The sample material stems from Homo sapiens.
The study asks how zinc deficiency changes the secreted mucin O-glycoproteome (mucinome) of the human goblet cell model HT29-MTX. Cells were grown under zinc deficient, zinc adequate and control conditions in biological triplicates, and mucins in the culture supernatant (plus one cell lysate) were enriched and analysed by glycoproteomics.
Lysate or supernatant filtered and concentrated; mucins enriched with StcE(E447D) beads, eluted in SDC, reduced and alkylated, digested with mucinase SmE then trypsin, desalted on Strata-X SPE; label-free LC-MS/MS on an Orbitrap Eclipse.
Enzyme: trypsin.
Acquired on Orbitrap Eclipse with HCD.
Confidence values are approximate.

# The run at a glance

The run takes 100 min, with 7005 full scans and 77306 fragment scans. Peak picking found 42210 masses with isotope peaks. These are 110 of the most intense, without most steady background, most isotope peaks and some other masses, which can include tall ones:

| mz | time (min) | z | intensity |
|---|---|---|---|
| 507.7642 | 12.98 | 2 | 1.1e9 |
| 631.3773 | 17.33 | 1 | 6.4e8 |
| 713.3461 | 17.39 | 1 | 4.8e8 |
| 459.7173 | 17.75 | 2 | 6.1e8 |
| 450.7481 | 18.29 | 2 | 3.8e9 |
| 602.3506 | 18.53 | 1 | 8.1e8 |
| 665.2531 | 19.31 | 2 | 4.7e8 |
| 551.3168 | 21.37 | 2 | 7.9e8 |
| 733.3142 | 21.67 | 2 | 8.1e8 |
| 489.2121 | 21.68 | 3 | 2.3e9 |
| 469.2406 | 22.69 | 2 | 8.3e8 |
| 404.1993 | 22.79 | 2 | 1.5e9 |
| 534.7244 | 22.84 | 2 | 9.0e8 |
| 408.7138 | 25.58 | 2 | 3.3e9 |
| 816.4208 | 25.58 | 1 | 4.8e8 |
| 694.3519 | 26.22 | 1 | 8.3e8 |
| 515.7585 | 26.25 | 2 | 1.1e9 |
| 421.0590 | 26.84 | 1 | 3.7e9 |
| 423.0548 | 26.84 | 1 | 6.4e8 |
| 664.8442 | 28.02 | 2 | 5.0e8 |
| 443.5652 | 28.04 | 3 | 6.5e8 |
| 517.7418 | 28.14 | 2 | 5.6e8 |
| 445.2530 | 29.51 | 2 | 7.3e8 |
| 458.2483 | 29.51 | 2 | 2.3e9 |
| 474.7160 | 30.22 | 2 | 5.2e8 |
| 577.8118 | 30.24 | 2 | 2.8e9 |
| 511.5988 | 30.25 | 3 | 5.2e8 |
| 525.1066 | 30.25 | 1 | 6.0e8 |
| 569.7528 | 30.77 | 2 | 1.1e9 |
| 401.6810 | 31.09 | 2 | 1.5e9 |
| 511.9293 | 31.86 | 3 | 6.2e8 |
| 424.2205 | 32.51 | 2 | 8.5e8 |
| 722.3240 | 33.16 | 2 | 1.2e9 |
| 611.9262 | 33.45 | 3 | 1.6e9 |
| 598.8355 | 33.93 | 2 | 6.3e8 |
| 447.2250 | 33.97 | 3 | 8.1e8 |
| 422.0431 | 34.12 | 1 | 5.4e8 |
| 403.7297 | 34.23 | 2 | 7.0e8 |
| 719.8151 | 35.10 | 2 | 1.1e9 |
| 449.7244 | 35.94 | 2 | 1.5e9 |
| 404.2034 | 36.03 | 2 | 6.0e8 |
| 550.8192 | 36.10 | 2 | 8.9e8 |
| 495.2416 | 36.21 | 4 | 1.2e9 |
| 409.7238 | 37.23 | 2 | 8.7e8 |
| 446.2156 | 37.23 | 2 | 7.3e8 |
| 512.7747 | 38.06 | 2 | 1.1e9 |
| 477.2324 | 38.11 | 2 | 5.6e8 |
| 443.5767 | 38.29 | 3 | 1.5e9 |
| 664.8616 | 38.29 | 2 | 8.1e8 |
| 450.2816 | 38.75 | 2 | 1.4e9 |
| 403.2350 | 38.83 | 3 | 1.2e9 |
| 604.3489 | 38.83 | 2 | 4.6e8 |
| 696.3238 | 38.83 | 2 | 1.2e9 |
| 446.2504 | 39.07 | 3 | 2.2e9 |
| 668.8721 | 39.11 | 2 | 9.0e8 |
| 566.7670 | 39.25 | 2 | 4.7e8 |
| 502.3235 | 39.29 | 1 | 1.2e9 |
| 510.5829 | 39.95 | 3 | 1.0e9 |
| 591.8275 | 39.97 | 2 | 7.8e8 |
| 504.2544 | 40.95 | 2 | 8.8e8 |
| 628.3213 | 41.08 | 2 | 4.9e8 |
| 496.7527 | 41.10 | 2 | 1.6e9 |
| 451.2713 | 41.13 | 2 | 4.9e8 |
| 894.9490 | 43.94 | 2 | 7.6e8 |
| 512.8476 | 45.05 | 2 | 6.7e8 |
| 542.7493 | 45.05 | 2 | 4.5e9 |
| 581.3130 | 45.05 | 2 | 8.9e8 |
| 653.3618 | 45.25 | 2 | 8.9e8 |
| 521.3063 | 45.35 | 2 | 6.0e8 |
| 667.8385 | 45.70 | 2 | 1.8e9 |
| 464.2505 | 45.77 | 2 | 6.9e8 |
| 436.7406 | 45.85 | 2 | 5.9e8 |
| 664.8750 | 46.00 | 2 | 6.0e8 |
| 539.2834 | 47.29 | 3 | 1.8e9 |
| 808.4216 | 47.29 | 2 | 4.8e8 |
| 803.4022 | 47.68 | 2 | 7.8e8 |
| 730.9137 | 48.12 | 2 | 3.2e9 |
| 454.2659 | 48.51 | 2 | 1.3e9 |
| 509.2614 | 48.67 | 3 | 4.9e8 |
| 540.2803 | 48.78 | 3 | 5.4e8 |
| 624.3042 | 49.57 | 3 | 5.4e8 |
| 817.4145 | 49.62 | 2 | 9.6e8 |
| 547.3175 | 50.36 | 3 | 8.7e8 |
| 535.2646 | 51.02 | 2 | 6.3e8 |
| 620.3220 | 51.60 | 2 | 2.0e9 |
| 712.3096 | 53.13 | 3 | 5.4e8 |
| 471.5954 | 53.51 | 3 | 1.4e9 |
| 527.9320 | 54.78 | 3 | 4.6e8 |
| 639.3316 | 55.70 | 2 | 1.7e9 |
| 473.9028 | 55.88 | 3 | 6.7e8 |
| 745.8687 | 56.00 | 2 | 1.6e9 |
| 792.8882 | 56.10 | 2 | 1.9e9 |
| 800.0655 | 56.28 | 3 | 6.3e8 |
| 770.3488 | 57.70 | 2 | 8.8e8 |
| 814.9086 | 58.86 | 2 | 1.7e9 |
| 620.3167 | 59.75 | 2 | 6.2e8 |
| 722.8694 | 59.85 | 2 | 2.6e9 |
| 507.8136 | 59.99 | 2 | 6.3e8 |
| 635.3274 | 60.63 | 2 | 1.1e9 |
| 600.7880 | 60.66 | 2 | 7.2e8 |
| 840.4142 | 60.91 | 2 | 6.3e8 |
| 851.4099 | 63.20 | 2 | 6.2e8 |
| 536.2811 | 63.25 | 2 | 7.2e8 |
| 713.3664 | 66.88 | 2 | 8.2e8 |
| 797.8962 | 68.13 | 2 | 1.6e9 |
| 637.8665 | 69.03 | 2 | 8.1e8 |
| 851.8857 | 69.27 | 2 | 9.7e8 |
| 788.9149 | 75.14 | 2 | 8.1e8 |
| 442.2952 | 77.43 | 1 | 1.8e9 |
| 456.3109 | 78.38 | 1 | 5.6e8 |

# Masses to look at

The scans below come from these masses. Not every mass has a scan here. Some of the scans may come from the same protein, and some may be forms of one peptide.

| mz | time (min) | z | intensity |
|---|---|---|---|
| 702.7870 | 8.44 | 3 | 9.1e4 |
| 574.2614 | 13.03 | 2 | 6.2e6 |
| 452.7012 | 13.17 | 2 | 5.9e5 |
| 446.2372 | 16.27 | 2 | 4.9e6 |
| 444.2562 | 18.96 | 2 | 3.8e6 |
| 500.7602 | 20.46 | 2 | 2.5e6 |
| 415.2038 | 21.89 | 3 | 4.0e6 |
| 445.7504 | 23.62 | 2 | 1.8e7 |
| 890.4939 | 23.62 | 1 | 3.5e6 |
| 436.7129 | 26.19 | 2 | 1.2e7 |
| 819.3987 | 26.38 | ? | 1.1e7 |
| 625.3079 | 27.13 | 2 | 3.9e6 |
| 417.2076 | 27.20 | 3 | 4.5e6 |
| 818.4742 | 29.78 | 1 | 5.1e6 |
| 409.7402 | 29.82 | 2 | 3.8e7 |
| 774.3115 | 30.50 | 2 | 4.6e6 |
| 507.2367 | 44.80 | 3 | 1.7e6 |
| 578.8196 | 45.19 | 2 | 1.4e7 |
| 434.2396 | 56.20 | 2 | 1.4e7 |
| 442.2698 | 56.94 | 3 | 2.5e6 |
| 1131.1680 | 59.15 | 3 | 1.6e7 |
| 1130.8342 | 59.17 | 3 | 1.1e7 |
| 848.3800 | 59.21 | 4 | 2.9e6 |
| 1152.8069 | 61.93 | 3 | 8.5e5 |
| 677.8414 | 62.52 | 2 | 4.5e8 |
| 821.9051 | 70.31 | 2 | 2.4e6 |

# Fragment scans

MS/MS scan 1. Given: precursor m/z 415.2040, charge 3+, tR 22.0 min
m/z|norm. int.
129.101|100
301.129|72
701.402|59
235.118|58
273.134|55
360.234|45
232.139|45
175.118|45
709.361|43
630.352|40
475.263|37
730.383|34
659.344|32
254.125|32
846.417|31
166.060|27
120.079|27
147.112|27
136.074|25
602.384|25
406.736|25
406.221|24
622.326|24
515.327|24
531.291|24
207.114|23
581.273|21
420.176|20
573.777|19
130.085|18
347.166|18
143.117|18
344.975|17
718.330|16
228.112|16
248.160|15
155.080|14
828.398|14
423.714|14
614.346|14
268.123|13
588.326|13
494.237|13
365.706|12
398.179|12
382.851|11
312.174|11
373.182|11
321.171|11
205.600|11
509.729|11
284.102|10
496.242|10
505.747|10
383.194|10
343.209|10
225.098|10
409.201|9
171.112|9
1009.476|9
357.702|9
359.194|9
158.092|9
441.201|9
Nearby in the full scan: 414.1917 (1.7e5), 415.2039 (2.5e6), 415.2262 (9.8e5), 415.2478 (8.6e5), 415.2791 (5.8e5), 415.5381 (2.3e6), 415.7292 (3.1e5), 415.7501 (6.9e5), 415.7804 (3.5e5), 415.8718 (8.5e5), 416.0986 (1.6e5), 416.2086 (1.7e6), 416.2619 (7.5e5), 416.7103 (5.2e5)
Peptide: PHYHSFDGRK (prob. 99%)
Protein: IgGFc-binding protein (FCGBP, Q9Y6R7)
Ions assigned: y1 = 147.112 | y3 = 360.234 | y4 = 475.263 | y5 = 622.326 | y6 = 709.361 | y7 = 846.417 | y7(2+) = 423.714 | y8 = 1009.476 | y9(2+) = 573.777 | y9(3+) = 382.851 | b2 = 235.118 | b3 = 398.179 | b4(2+) = 268.123 | y1-18 = 129.101 | y1-17 = 130.085 | y3-17 = 343.209 | y7-18 = 828.398 | y8-18(2+) = 496.242 | prec-18(3+) = 409.201 | imm. F = 120.079 | imm. Y = 136.074

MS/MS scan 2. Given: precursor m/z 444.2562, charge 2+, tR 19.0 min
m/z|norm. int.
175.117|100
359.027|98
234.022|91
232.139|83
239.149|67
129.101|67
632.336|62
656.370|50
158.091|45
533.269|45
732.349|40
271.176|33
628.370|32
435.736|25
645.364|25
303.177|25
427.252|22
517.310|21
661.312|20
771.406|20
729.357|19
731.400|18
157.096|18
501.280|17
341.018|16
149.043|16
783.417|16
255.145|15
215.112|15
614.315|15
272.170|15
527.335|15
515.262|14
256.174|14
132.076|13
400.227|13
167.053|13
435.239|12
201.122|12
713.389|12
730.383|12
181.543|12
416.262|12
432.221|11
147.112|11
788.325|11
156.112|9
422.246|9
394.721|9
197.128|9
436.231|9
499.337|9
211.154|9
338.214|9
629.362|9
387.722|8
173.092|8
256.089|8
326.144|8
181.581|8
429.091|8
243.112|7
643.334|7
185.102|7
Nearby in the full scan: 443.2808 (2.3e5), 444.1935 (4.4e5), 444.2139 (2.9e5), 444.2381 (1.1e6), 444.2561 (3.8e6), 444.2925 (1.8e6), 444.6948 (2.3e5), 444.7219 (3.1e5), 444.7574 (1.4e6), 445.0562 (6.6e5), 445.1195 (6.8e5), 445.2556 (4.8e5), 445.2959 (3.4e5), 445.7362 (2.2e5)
Peptide: VRVTAEGR (prob. 99%)
Protein: IgGFc-binding protein (FCGBP, Q9Y6R7)
Ions assigned: y1 = 175.117 | y2 = 232.139 | y4 = 432.221 | y5 = 533.269 | y6 = 632.336 | y7(2+) = 394.721 | b2 = 256.174 | b5 = 527.335 | b6 = 656.370 | b7 = 713.389 | y1-17 = 158.091 | y2-17 = 215.112 | y5-18 = 515.262 | y6-18 = 614.315 | y7-17 = 771.406 | b2-17 = 239.149 | b3-17 = 338.214 | a5 = 499.337 | prec-17(2+) = 435.736 | internal-TA = 173.092 | internal-VT = 201.122

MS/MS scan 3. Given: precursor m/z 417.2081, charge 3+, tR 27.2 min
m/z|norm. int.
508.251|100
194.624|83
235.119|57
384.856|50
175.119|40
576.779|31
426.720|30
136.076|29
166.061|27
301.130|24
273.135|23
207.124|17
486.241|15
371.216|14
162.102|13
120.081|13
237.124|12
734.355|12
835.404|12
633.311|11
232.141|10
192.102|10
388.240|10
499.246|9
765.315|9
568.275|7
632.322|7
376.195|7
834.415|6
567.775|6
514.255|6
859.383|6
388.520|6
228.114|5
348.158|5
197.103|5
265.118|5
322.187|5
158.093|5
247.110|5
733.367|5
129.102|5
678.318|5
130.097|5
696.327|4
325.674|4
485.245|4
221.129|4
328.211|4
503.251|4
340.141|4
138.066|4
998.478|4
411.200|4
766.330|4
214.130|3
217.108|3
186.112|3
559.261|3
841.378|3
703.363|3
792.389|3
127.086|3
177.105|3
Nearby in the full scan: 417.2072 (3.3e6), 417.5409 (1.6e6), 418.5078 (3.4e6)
Peptide: PHYTTFDGRR (prob. 99%)
Protein: IgGFc-binding protein (FCGBP, Q9Y6R7)
Ions assigned: y1 = 175.119 | y3 = 388.240 | y3(2+) = 194.624 | y5(2+) = 325.674 | y6(2+) = 376.195 | y7(2+) = 426.720 | y8(2+) = 508.251 | y9(2+) = 576.779 | y9(3+) = 384.856 | b2 = 235.119 | y1-17 = 158.093 | y3-17 = 371.216 | y3-17(2+) = 186.112 | y4-17 = 486.241 | y5-18 = 632.322 | y5-17 = 633.311 | y6-18 = 733.367 | y6-17 = 734.355 | y7-18 = 834.415 | y7-17 = 835.404 | y8-17 = 998.478 | y8-18(2+) = 499.246 | y9-18(2+) = 567.775 | b2-18 = 217.108 | a2 = 207.124 | prec-18(3+) = 411.200 | internal-GR = 214.130 | internal-YT-28 = 237.124 | internal-YT = 265.118 | internal-HY-28 = 273.135 | internal-HY = 301.130 | imm. F = 120.081 | imm. Y = 136.076 | y9-18(2+)+i = 568.275

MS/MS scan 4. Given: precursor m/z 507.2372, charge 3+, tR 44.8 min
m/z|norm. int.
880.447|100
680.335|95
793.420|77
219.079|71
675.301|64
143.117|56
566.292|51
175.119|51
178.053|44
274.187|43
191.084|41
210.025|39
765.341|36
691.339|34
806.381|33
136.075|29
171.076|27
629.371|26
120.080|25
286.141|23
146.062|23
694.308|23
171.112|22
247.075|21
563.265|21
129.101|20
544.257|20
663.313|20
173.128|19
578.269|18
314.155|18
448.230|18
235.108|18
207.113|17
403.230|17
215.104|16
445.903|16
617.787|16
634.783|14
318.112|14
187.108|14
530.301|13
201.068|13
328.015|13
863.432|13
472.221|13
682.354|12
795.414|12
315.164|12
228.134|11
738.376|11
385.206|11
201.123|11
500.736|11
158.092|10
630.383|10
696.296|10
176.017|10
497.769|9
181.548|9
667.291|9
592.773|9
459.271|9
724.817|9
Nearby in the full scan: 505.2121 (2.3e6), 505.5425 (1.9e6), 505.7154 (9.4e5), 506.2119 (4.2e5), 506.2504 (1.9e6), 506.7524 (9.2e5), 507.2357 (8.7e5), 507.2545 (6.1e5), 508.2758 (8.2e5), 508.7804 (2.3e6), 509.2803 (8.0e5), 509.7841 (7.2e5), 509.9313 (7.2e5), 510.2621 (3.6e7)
Peptide: AVDFSGHDLGSC[+57.0215]VR (prob. 99%)
Protein: Extracellular tyrosine-protein kinase PKDCC (PKDCC, Q504Y2)
Ions assigned: y1 = 175.119 | y2 = 274.187 | y5 = 578.269 | y7 = 806.381 | y8(2+) = 472.221 | y9(2+) = 500.736 | y10(2+) = 544.257 | y11(2+) = 617.787 | y12(2+) = 675.301 | b2 = 171.112 | b3 = 286.141 | y1-17 = 158.092 | a2 = 143.117 | imm. F = 120.080

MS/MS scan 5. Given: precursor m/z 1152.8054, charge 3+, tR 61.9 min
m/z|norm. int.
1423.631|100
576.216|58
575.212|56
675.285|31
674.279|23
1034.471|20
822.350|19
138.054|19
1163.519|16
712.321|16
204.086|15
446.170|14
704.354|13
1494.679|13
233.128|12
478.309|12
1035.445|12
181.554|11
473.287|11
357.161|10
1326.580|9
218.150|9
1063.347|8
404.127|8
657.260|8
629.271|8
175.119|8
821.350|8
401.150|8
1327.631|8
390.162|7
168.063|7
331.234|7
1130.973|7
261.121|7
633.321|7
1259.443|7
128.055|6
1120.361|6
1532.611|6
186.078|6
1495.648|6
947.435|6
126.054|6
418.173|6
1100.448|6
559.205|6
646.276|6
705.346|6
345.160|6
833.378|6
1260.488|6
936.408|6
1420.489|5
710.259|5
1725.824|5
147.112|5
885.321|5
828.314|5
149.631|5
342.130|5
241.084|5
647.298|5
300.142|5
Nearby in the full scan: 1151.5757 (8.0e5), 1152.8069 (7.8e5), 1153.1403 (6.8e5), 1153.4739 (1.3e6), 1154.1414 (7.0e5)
Peptide: C[+57.0215]GEGC[+57.0215]GPQGC[+57.0215]PVC[+57.0215]LAEETAPYESNEAC[+57.0215]GQLR (prob. 90%)
Protein: IgGFc-binding protein (FCGBP, Q9Y6R7)
Ions assigned: y1 = 175.119 | y4 = 473.287 | y5 = 633.321 | y6 = 704.354 | y8 = 947.435 | y9 = 1034.471 | y10 = 1163.519 | y11 = 1326.580 | y12 = 1423.631 | y12(2+) = 712.321 | y13 = 1494.679 | b4 = 404.127 | b10 = 1063.347 | b12 = 1259.443 | internal-C[+57.0215]LA = 345.160 | internal-C[+57.0215]PV = 357.161

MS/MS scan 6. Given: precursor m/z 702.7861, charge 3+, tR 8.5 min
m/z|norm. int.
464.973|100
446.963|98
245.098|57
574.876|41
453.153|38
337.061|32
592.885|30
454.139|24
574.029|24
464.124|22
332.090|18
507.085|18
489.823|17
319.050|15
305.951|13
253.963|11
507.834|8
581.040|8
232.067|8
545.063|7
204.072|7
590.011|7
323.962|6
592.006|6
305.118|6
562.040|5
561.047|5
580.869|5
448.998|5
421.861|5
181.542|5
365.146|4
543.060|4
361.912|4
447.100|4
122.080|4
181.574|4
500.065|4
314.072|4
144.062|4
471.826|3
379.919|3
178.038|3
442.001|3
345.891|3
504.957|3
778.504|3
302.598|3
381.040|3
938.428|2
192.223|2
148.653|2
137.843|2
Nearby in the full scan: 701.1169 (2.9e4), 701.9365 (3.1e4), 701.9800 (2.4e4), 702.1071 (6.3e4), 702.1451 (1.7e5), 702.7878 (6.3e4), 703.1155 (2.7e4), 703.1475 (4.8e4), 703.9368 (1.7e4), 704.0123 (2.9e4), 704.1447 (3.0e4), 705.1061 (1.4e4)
Peptide: no reliable match

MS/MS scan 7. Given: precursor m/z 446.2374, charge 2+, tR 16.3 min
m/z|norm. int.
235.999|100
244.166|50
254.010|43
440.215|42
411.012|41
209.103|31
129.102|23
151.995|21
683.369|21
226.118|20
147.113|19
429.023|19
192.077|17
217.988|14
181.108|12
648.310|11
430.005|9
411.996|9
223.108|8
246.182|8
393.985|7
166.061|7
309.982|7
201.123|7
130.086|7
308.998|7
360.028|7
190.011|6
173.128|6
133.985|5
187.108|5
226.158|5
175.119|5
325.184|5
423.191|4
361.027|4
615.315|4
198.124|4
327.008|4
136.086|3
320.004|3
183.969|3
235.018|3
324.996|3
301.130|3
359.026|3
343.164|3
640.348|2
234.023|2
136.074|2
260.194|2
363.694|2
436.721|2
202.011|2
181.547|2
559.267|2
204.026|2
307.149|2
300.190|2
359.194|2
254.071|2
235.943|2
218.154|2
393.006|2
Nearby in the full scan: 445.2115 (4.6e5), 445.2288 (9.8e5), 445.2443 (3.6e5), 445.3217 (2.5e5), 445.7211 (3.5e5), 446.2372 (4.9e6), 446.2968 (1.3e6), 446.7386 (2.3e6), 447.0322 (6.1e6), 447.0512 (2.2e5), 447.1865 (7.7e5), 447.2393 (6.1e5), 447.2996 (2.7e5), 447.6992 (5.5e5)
Peptide: AHPQVDPK (prob. 98%)
Protein: Heparan sulfate glucosamine 3-O-sulfotransferase 1 (HS3ST1, O14792)
Ions assigned: y1 = 147.113 | y2 = 244.166 | y3 = 359.194 | y6 = 683.369 | b2 = 209.103 | b6 = 648.310 | y1-18 = 129.102 | y1-17 = 130.086 | a2 = 181.108 | internal-QVD = 343.164 | internal-PQVD = 440.215

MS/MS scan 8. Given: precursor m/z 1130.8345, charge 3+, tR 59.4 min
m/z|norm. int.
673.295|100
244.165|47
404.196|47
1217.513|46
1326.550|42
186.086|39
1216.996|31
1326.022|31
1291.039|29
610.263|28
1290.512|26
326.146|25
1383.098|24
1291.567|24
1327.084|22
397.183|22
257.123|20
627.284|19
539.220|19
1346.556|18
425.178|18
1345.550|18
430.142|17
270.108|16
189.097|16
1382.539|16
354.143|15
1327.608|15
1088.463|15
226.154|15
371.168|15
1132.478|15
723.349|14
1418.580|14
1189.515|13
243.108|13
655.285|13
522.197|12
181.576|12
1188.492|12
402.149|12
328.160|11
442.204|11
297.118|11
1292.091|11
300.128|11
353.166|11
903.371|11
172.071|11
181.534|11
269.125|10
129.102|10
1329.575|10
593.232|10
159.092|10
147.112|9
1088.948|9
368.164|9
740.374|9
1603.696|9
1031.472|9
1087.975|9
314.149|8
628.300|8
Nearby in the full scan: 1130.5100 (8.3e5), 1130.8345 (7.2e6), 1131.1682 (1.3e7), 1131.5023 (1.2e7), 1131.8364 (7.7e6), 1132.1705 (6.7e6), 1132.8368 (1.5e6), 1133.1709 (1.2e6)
Peptide: GGGQAANALAFGNSWQEETRPGC[+57.0215]GATEPGDC[+57.0215]PK (prob. 90%)
Protein: IgGFc-binding protein (FCGBP, Q9Y6R7)
Ions assigned: y1 = 147.112 | y2 = 244.165 | y3 = 404.196 | y6 = 673.295 | y8 = 903.371 | y13 = 1345.550 | y19(2+) = 1087.975 | y21(2+) = 1188.492 | y22(2+) = 1216.996 | b3 = 172.071 | b4 = 300.128 | b5 = 371.168 | b6 = 442.204 | b8 = 627.284 | b9 = 740.374 | y1-18 = 129.102 | y2-18 = 226.154 | y6-18 = 655.285 | b5-17 = 354.143 | b6-17 = 425.178 | b7-17 = 539.220 | b8-17 = 610.263 | b9-17 = 723.349 | internal-GQ = 186.086 | internal-GGQ = 243.108 | internal-GQA = 257.123 | internal-PGD = 270.108 | internal-GQAA = 328.160 | imm. W = 159.092 | y13+i = 1346.556

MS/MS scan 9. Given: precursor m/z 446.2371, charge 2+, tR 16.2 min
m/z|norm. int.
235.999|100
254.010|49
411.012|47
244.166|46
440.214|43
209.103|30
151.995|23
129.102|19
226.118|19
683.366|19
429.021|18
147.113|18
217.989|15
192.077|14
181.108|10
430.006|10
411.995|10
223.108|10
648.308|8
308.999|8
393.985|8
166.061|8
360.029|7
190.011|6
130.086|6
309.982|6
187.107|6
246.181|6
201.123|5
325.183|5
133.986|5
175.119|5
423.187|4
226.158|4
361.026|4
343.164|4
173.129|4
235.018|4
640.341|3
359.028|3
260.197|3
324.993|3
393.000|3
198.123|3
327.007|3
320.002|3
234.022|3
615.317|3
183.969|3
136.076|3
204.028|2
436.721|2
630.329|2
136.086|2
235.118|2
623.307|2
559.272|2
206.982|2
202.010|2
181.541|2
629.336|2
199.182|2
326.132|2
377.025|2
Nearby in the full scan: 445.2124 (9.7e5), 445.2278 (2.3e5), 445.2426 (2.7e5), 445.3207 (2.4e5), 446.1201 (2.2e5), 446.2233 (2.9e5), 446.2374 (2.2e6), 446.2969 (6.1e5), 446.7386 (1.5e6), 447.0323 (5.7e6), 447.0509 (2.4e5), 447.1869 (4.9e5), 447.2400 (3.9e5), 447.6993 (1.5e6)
Same precursor as scan 7 and at about the same time. Recurring here: scan 7's b2, b6, y1, y2 and y6.
Peptide: AHPQVDPK (prob. 90%)
Protein: Heparan sulfate glucosamine 3-O-sulfotransferase 1 (HS3ST1, O14792)
Ions assigned: y1 = 147.113 | y2 = 244.166 | y6 = 683.366 | b2 = 209.103 | b6 = 648.308 | y1-18 = 129.102 | y1-17 = 130.086 | a2 = 181.108 | internal-QVD = 343.164 | internal-PQVD = 440.214

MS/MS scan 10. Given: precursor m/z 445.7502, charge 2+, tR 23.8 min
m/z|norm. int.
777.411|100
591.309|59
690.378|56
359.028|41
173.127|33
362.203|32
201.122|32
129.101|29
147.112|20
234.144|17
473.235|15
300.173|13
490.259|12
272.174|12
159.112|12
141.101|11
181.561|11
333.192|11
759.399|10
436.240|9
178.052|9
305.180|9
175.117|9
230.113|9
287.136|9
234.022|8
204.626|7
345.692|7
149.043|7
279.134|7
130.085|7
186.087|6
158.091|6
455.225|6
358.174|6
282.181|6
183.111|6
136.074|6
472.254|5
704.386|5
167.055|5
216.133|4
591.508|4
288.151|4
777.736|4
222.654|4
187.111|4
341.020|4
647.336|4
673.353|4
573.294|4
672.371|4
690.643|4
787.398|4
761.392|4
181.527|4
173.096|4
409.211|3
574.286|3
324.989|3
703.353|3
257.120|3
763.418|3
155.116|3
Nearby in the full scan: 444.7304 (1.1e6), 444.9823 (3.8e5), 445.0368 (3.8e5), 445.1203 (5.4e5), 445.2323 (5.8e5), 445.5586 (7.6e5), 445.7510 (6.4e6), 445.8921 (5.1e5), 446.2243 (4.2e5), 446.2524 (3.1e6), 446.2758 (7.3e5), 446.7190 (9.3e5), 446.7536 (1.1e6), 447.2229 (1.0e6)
Peptide: ISVTQGASK (prob. 99%)
Protein: IgGFc-binding protein (FCGBP, Q9Y6R7)
Ions assigned: y1 = 147.112 | y2 = 234.144 | y3 = 305.180 | y4 = 362.203 | y5 = 490.259 | y6 = 591.309 | y7 = 690.378 | y7(2+) = 345.692 | y8 = 777.411 | b2 = 201.122 | y1-18 = 129.101 | y1-17 = 130.085 | y2-18 = 216.133 | y3-17 = 288.151 | y5-18 = 472.254 | y5-17 = 473.235 | y6-18 = 573.294 | y6-17 = 574.286 | y7-18 = 672.371 | y7-17 = 673.353 | y8-18 = 759.399 | b2-18 = 183.111 | b3-18 = 282.181 | a2 = 173.127 | internal-QG-28 = 158.091 | internal-QG = 186.087 | internal-TQ = 230.113 | internal-TQG = 287.136 | internal-TQGA = 358.174

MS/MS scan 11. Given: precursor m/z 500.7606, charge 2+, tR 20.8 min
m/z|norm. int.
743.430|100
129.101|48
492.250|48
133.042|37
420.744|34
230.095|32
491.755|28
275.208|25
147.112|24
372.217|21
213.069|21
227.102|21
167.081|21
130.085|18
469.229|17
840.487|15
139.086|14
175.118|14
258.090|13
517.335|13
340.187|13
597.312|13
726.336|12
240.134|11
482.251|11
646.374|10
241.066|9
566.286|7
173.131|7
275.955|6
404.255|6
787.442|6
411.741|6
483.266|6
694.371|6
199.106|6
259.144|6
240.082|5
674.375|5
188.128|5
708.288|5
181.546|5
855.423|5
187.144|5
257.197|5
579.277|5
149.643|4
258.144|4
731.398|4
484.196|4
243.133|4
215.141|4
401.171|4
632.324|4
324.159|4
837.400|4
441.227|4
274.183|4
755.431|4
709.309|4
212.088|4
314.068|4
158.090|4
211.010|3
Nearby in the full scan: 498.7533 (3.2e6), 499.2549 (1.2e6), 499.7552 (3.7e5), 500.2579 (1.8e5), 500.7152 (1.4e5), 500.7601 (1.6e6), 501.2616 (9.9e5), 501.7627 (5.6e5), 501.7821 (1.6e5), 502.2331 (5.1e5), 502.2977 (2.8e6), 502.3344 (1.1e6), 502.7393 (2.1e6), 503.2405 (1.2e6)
Peptide: C[+57.0215]PPELEKK (prob. 99%)
Protein: IgGFc-binding protein (FCGBP, Q9Y6R7)
Ions assigned: y1 = 147.112 | y2 = 275.208 | y3 = 404.255 | y4 = 517.335 | y5 = 646.374 | y6 = 743.430 | y6(2+) = 372.217 | y7 = 840.487 | y7(2+) = 420.744 | b2 = 258.090 | y1-18 = 129.101 | y1-17 = 130.085 | y2-18 = 257.197 | y7-18(2+) = 411.741 | b2-18 = 240.082 | a1 = 133.042 | a2 = 230.095 | prec-18(2+) = 491.755 | prec-17(2+) = 492.250 | internal-PE-28 = 199.106 | internal-EL-28 = 215.141 | internal-PE = 227.102 | internal-EK-18 = 240.134 | internal-EL = 243.133 | internal-EK = 258.144 | internal-PEL = 340.187 | internal-PELE = 469.229 | internal-PPELE = 566.286 | internal-PPELEK = 694.371

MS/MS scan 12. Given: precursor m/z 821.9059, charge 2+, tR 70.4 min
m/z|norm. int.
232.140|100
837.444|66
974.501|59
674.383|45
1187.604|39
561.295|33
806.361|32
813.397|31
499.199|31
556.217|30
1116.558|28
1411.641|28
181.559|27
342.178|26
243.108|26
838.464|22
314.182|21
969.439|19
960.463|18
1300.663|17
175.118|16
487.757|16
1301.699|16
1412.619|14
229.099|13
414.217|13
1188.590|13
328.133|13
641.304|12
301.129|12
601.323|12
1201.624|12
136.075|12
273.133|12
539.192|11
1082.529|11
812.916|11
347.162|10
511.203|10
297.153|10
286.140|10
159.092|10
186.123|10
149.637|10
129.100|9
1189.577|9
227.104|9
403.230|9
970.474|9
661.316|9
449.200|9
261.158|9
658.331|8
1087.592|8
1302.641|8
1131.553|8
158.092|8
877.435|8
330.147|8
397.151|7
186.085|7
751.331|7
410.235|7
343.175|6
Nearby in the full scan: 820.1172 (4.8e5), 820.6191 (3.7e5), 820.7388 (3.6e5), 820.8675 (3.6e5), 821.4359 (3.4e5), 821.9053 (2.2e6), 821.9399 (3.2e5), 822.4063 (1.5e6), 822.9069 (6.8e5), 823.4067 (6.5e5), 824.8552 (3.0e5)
Peptide: C[+39.9949]LANGGIHYITLDGR (prob. 70%)
Protein: IgGFc-binding protein (FCGBP, Q9Y6R7), if the peptide is right
Ions assigned: y1 = 175.118 | y2 = 232.140 | y3 = 347.162 | y5 = 561.295 | y6 = 674.383 | y7 = 837.444 | y8 = 974.501 | y8(2+) = 487.757 | y9 = 1087.592 | y11 = 1201.624 | y11(2+) = 601.323 | y12(2+) = 658.331 | b3 = 328.133 | b5 = 499.199 | b6 = 556.217 | b8 = 806.361 | b9 = 969.439 | b10 = 1082.529 | b13 = 1411.641 | y1-17 = 158.092 | y3-17 = 330.147 | b6-17 = 539.192 | a2 = 229.099 | prec-17(2+) = 813.397 | internal-AN = 186.085 | internal-ANG = 243.108 | internal-HY-28 = 273.133 | internal-LDG = 286.140 | internal-HY = 301.129 | internal-NGGI = 342.178 | imm. Y = 136.075

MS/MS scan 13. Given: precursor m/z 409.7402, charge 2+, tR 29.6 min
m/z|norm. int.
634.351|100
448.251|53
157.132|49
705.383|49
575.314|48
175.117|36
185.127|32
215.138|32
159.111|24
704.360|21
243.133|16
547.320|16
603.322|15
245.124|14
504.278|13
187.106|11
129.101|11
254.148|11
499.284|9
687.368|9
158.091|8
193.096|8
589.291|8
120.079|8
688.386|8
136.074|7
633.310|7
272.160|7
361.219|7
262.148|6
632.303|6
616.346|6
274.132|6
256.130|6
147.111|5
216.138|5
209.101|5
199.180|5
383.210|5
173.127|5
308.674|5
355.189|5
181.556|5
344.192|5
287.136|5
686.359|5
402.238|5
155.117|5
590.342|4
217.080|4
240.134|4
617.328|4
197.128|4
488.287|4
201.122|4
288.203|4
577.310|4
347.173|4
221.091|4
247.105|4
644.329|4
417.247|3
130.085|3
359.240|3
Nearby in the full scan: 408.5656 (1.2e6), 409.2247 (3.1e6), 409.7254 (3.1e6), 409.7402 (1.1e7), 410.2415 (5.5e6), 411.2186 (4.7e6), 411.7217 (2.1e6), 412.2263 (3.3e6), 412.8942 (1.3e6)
Peptide: LASVSVSR (prob. 99%)
Protein: IgGFc-binding protein (FCGBP, Q9Y6R7)
Ions assigned: y1 = 175.117 | y2 = 262.148 | y3 = 361.219 | y4 = 448.251 | y5 = 547.320 | y6 = 634.351 | y7 = 705.383 | b2 = 185.127 | b3 = 272.160 | y1-17 = 158.091 | y2-17 = 245.124 | y3-17 = 344.192 | y6-18 = 616.346 | y6-17 = 617.328 | y6-18(2+) = 308.674 | b3-18 = 254.148 | a2 = 157.132 | internal-SV-28 = 159.111 | internal-SV = 187.106

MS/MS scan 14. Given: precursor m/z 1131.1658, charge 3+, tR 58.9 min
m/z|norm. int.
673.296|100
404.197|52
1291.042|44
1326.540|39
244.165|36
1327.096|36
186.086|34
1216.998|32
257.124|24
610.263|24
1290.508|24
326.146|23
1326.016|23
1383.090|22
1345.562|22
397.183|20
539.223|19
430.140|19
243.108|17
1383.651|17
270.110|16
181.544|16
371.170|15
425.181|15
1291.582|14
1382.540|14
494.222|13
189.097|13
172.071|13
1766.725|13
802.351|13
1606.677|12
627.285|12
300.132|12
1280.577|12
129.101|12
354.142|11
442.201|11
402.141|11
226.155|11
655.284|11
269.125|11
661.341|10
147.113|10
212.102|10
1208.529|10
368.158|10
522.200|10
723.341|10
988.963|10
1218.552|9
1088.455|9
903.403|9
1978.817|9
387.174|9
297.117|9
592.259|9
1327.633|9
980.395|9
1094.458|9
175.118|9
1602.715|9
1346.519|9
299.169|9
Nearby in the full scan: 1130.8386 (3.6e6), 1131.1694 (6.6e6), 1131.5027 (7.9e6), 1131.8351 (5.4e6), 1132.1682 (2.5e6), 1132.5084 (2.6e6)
Relative to scan 8, this peptide measures about 0.99 Da heavier. Shared peaks include scan 8's b5, b6, b8, y1, y2, y3, y6 and y13. Moved by the same mass, divided by the ion's charge: that scan's y19(2+) to 1088.455.
Peptide: GGGQAANALAFGNSWQ[+0.9840]EETRPGC[+57.0215]GATEPGDC[+57.0215]PK (prob. 60%) / GGGQAANALAFGN[+0.9840]SWQEETRPGC[+57.0215]GATEPGDC[+57.0215]PK (prob. 35%)
The doubt is over which residue is modified.
Protein: IgGFc-binding protein (FCGBP, Q9Y6R7)
Ions assigned for the leading candidate: y1 = 147.113 | y2 = 244.165 | y3 = 404.197 | y6 = 673.296 | y7 = 802.351 | y8 = 903.403 | y13 = 1345.562 | y15 = 1602.715 | y19(2+) = 1088.455 | y23(2+) = 1291.042 | y24(2+) = 1326.540 | y25(2+) = 1383.090 | b3 = 172.071 | b4 = 300.132 | b5 = 371.170 | b6 = 442.201 | b8 = 627.285 | y1-18 = 129.101 | y2-18 = 226.155 | y3-17 = 387.174 | y6-18 = 655.284 | b5-17 = 354.142 | b6-17 = 425.181 | b7-17 = 539.223 | b8-17 = 610.263 | b9-17 = 723.341 | internal-GQ = 186.086 | internal-GGQ = 243.108 | internal-GQA = 257.124 | internal-PGD = 270.110 | internal-NAL = 299.169 | internal-PGDC[+57.0215] = 430.140

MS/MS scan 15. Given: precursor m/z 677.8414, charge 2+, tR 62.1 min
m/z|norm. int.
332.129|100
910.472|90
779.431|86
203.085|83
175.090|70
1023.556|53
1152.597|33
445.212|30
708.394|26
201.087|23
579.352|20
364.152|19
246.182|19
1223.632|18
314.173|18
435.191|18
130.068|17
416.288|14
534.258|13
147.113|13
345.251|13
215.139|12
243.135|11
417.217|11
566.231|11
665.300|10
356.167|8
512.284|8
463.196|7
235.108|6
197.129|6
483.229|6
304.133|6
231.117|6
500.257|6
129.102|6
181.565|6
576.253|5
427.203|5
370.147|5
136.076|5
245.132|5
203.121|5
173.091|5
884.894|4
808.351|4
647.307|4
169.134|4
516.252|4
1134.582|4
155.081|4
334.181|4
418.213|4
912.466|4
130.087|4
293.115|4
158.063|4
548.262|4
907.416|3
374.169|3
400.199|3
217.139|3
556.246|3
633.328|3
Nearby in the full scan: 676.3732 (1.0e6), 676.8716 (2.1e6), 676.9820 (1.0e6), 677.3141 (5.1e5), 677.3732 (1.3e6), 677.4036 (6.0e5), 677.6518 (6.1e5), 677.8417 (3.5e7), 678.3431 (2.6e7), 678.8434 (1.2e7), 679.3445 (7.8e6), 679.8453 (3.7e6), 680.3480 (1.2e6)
Peptide: MAAQENHIDVVK (prob. 35%)
Protein: Ankyrin-2 (ANK2, Q01484), if the peptide is right
Ions assigned: y1 = 147.113 | y2 = 246.182 | y3 = 345.251 | y10 = 1152.597 | y11 = 1223.632 | b2 = 203.085 | y1-18 = 129.102 | y1-17 = 130.087 | y10-18 = 1134.582 | a2 = 175.090 | internal-DVV = 314.173

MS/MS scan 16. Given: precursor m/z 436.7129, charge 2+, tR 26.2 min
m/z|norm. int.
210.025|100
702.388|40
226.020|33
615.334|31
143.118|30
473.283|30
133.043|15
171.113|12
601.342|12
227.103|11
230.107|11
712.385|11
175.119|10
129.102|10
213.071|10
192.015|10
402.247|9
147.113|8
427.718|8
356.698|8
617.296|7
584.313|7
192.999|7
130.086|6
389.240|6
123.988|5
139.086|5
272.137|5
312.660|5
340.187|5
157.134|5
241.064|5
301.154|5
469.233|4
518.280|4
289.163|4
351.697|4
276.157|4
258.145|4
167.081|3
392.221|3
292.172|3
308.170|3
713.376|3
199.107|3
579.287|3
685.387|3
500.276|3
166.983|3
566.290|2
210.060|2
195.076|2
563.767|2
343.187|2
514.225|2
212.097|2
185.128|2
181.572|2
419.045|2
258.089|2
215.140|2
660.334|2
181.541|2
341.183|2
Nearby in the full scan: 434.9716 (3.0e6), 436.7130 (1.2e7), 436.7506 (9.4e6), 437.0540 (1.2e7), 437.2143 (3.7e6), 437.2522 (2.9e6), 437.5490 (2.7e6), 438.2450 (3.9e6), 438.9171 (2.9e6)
Relative to scan 11, this peptide measures about 128.10 Da lighter. The peaks in common include scan 11's b2 and y1. Shifted by that mass, divided by the ion's charge: scan 11's y3 to 276.157 (y2 here), y4 to 389.240 (y3 here), y5 to 518.280 (y4 here), y6 to 615.334 (y5 here), y6(2+) to 308.170 (y5(2+) here).
Peptide: C[+57.0215]PPELEK (prob. 99%)
Protein: IgGFc-binding protein (FCGBP, Q9Y6R7)
Ions assigned: y1 = 147.113 | y2 = 276.157 | y3 = 389.240 | y4 = 518.280 | y5 = 615.334 | y5(2+) = 308.170 | y6 = 712.385 | y6(2+) = 356.698 | b2 = 258.089 | y1-18 = 129.102 | y1-17 = 130.086 | y2-18 = 258.145 | y4-18 = 500.276 | a1 = 133.043

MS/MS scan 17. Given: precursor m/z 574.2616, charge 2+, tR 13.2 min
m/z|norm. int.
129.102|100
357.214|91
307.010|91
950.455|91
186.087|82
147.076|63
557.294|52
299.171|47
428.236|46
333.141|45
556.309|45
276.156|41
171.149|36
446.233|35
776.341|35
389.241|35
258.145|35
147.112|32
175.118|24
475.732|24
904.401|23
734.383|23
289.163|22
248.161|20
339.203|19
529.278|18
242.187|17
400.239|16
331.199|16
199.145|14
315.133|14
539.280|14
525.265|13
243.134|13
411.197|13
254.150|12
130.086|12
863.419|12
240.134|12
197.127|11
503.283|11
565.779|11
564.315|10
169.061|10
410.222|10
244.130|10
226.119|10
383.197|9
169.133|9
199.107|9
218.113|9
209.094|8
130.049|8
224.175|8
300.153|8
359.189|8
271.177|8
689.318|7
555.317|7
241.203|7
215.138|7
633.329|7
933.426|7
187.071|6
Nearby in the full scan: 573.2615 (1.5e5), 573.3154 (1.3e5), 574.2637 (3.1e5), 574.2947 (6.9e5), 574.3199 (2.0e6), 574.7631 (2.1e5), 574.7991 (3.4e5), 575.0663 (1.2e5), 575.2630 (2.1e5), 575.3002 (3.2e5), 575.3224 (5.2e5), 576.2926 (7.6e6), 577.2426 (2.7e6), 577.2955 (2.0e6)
Peptide: DKQSC[+57.0215]PAGER (prob. 90%)
Protein: IgGFc-binding protein (FCGBP, Q9Y6R7)
Ions assigned: y1 = 175.118 | y5 = 529.278 | y6 = 689.318 | y7 = 776.341 | y8 = 904.401 | b2 = 244.130 | b2-18 = 226.119

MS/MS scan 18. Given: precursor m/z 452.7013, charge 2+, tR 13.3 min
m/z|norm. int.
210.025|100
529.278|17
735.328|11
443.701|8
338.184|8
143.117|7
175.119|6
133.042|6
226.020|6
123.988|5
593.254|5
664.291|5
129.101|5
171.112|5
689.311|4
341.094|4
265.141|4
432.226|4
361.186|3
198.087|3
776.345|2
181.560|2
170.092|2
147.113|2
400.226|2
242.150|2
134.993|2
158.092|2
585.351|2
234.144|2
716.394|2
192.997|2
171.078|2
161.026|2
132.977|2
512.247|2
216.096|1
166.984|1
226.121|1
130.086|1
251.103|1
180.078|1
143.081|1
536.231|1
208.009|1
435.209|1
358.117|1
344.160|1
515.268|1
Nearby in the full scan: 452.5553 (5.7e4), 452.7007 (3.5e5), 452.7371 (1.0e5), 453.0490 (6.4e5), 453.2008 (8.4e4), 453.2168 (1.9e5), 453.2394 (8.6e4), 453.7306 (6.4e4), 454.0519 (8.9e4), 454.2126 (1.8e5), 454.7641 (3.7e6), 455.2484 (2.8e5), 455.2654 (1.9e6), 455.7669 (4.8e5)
Against scan 17, this peptide measures about 243.12 Da lighter. Shared peaks include that scan's y1, y5, y6 and y7.
Peptide: QSC[+57.0215]PAGER (prob. 99%)
Protein: IgGFc-binding protein (FCGBP, Q9Y6R7)
Ions assigned: y1 = 175.119 | y3 = 361.186 | y4 = 432.226 | y5 = 529.278 | y5(2+) = 265.141 | y6 = 689.311 | y7 = 776.345 | b2 = 216.096 | y1-17 = 158.092 | y3-17 = 344.160 | y5-17 = 512.247 | b2-18 = 198.087 | b3-18 = 358.117 | prec-18(2+) = 443.701 | internal-PAG = 226.121

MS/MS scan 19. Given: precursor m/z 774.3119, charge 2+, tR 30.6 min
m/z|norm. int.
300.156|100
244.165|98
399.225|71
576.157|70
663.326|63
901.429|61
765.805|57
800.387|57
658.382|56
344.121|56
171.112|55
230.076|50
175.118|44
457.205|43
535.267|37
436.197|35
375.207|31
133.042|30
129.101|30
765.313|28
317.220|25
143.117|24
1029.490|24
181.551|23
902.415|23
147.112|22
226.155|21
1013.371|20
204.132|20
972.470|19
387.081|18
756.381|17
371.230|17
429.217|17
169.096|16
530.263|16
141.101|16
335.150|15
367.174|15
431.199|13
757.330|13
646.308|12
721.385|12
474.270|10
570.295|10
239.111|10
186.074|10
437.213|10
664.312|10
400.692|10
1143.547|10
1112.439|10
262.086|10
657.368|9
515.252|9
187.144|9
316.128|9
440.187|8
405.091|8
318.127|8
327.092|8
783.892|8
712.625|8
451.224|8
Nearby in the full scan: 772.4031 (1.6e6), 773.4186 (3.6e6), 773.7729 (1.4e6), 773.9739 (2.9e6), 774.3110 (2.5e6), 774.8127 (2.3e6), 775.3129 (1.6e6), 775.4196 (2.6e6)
Peptide: C[+57.0215]TC[+57.0215]N[-17.0265]GATHQVTC[+57.0215]R (prob. 55%)
Protein: IgGFc-binding protein (FCGBP, Q9Y6R7), if the peptide is right
Ions assigned: y1 = 175.118 | y2 = 335.150 | y3 = 436.197 | y4 = 535.267 | y5 = 663.326 | y6 = 800.387 | y6(2+) = 400.692 | y7 = 901.429 | y7(2+) = 451.224 | y8 = 972.470 | y9 = 1029.490 | y9(2+) = 515.252 | b2 = 262.086 | b5 = 576.157 | b9 = 1013.371 | b10 = 1112.439 | y2-17 = 318.127 | y5-17 = 646.308 | a1 = 133.042 | prec-18(2+) = 765.313 | prec-17(2+) = 765.805 | internal-THQ = 367.174

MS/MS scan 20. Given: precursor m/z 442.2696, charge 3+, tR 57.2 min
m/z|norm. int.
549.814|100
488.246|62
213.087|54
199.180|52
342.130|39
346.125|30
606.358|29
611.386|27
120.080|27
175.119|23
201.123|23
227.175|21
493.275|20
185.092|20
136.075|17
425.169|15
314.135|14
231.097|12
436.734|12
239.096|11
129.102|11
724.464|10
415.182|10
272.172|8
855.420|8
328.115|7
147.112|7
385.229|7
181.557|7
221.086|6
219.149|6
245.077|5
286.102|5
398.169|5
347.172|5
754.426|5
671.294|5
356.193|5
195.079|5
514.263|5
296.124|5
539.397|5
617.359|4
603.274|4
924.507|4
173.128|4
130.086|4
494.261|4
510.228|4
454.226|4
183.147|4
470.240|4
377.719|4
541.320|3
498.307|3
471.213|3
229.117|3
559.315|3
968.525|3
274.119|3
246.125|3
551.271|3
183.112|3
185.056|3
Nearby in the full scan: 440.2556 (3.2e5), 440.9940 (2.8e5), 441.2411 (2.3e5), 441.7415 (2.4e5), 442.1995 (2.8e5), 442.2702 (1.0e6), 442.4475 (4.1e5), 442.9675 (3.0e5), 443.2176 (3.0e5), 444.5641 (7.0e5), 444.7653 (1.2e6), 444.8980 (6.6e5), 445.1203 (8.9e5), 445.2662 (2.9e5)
Peptide: LLLILRDPSER (prob. 99%)
Protein: Heparan sulfate glucosamine 3-O-sulfotransferase 1 (HS3ST1, O14792)
Ions assigned: y1 = 175.119 | y4 = 488.246 | y5 = 603.274 | y7(2+) = 436.734 | y8(2+) = 493.275 | y9(2+) = 549.814 | y10(2+) = 606.358 | b2 = 227.175 | y4-18 = 470.240 | y8-17 = 968.525 | a2 = 199.180 | internal-PS = 185.092 | internal-DP = 213.087 | internal-PSE-18 = 296.124 | internal-PSE = 314.135 | internal-ILRD = 498.307

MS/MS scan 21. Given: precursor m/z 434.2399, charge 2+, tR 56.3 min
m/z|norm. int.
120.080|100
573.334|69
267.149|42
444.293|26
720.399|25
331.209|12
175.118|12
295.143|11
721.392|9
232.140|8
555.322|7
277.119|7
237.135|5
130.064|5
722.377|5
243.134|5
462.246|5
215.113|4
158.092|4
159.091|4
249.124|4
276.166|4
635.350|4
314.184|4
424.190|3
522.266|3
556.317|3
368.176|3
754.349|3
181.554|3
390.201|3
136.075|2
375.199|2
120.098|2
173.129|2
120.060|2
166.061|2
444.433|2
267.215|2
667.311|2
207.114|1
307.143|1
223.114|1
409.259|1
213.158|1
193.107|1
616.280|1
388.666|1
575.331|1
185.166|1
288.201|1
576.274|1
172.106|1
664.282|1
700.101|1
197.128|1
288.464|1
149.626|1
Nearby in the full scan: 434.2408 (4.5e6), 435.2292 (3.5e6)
Peptide: FFELVGR (prob. 99%)
Protein: Heparan sulfate glucosamine 3-O-sulfotransferase 1 (HS3ST1, O14792)
Ions assigned: y1 = 175.118 | y2 = 232.140 | y3 = 331.209 | y4 = 444.293 | y5 = 573.334 | y6 = 720.399 | b2 = 295.143 | b3 = 424.190 | y1-17 = 158.092 | y2-17 = 215.113 | y3-17 = 314.184 | y5-18 = 555.322 | a2 = 267.149 | internal-LV-28 = 185.166 | internal-LV = 213.158 | internal-EL = 243.134 | internal-FE-28 = 249.124 | internal-FE = 277.119 | internal-FEL = 390.201 | imm. F = 120.080

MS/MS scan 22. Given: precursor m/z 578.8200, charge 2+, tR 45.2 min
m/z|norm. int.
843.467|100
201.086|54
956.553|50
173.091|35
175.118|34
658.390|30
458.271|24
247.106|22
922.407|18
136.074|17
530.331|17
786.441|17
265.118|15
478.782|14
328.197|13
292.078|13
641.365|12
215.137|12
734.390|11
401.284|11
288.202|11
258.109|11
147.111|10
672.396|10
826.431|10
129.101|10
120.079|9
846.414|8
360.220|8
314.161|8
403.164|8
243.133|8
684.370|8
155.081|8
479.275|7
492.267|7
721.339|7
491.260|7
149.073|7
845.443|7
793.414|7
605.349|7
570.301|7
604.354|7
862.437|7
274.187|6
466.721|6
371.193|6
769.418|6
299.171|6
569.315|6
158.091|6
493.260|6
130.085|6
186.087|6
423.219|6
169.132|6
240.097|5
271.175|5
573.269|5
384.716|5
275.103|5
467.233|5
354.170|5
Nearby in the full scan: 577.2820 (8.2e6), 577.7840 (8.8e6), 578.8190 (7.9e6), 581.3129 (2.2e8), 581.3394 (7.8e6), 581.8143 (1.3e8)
Peptide: AELGQQELLR (prob. 99%)
Protein: Heparan sulfate glucosamine 3-O-sulfotransferase 1 (HS3ST1, O14792)
Ions assigned: y1 = 175.118 | y2 = 288.202 | y3 = 401.284 | y4 = 530.331 | y5 = 658.390 | y6 = 786.441 | y7 = 843.467 | y8 = 956.553 | y8(2+) = 478.782 | b2 = 201.086 | b4 = 371.193 | y1-17 = 158.091 | y2-17 = 271.175 | y5-17 = 641.365 | y6-17 = 769.418 | y6-18(2+) = 384.716 | y7-17 = 826.431 | a2 = 173.091 | prec-17(2+) = 570.301 | internal-GQ = 186.087 | internal-EL-28 = 215.137 | internal-QE-18 = 240.097 | internal-EL = 243.133 | internal-QE = 258.109 | internal-LGQ = 299.171

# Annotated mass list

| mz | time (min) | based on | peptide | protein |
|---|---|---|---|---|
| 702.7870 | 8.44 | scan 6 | no label | - |
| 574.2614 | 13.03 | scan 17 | DKQSC[+57.0215]PAGER | FCGBP |
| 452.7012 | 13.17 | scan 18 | QSC[+57.0215]PAGER | FCGBP |
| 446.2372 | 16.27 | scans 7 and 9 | AHPQVDPK | HS3ST1 |
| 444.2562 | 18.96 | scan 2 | VRVTAEGR | FCGBP |
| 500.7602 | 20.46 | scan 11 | C[+57.0215]PPELEKK | FCGBP |
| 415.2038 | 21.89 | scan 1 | PHYHSFDGRK | FCGBP |
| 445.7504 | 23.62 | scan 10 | ISVTQGASK | FCGBP |
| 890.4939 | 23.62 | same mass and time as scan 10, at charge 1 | ISVTQGASK | FCGBP |
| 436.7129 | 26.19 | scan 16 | C[+57.0215]PPELEK | FCGBP |
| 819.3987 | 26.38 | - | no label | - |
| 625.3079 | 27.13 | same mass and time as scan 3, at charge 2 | PHYTTFDGRR | FCGBP |
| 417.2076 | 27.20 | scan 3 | PHYTTFDGRR | FCGBP |
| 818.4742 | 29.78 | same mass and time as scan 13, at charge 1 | LASVSVSR | FCGBP |
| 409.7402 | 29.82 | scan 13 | LASVSVSR | FCGBP |
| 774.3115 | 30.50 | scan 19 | C[+57.0215]TC[+57.0215]N[-17.0265]GATHQVTC[+57.0215]R (uncertain) | FCGBP, if the peptide is right |
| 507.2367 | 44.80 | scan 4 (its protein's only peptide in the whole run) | AVDFSGHDLGSC[+57.0215]VR | PKDCC (rests on one peptide) |
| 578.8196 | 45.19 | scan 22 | AELGQQELLR | HS3ST1 |
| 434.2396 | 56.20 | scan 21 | FFELVGR | HS3ST1 |
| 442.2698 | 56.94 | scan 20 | LLLILRDPSER | HS3ST1 |
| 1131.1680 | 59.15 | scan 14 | GGGQAANALAFGNSWQ[+0.9840]EETRPGC[+57.0215]GATEPGDC[+57.0215]PK (site uncertain) | FCGBP |
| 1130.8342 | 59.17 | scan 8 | GGGQAANALAFGNSWQEETRPGC[+57.0215]GATEPGDC[+57.0215]PK | FCGBP |
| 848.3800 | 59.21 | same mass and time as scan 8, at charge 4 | GGGQAANALAFGNSWQEETRPGC[+57.0215]GATEPGDC[+57.0215]PK | FCGBP |
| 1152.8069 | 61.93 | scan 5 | C[+57.0215]GEGC[+57.0215]GPQGC[+57.0215]PVC[+57.0215]LAEETAPYESNEAC[+57.0215]GQLR | FCGBP |
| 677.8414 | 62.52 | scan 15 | MAAQENHIDVVK (only a guess) | ANK2, if the peptide is right |
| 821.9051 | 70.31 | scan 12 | C[+39.9949]LANGGIHYITLDGR (uncertain) | FCGBP, if the peptide is right |

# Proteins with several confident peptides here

- Scans 1, 2, 3, 5, 8, 10, 11, 13, 14, 16, 17 and 18: 11 peptides of IgGFc-binding protein (FCGBP, Q9Y6R7). These scans cover residues 478-487, 837-846, 1018-1050, 1447-1454, 1679-1688, 1772-1780, 4943-4950, 5024-5054 and 5325-5332 of its 5405 residues. Scans 12 and 19 may belong here too.
- Scans 7, 9, 20, 21 and 22: 4 peptides of Heparan sulfate glucosamine 3-O-sulfotransferase 1 (HS3ST1, O14792). These scans cover residues 23-32, 142-152, 273-280 and 296-302 of its 307 residues.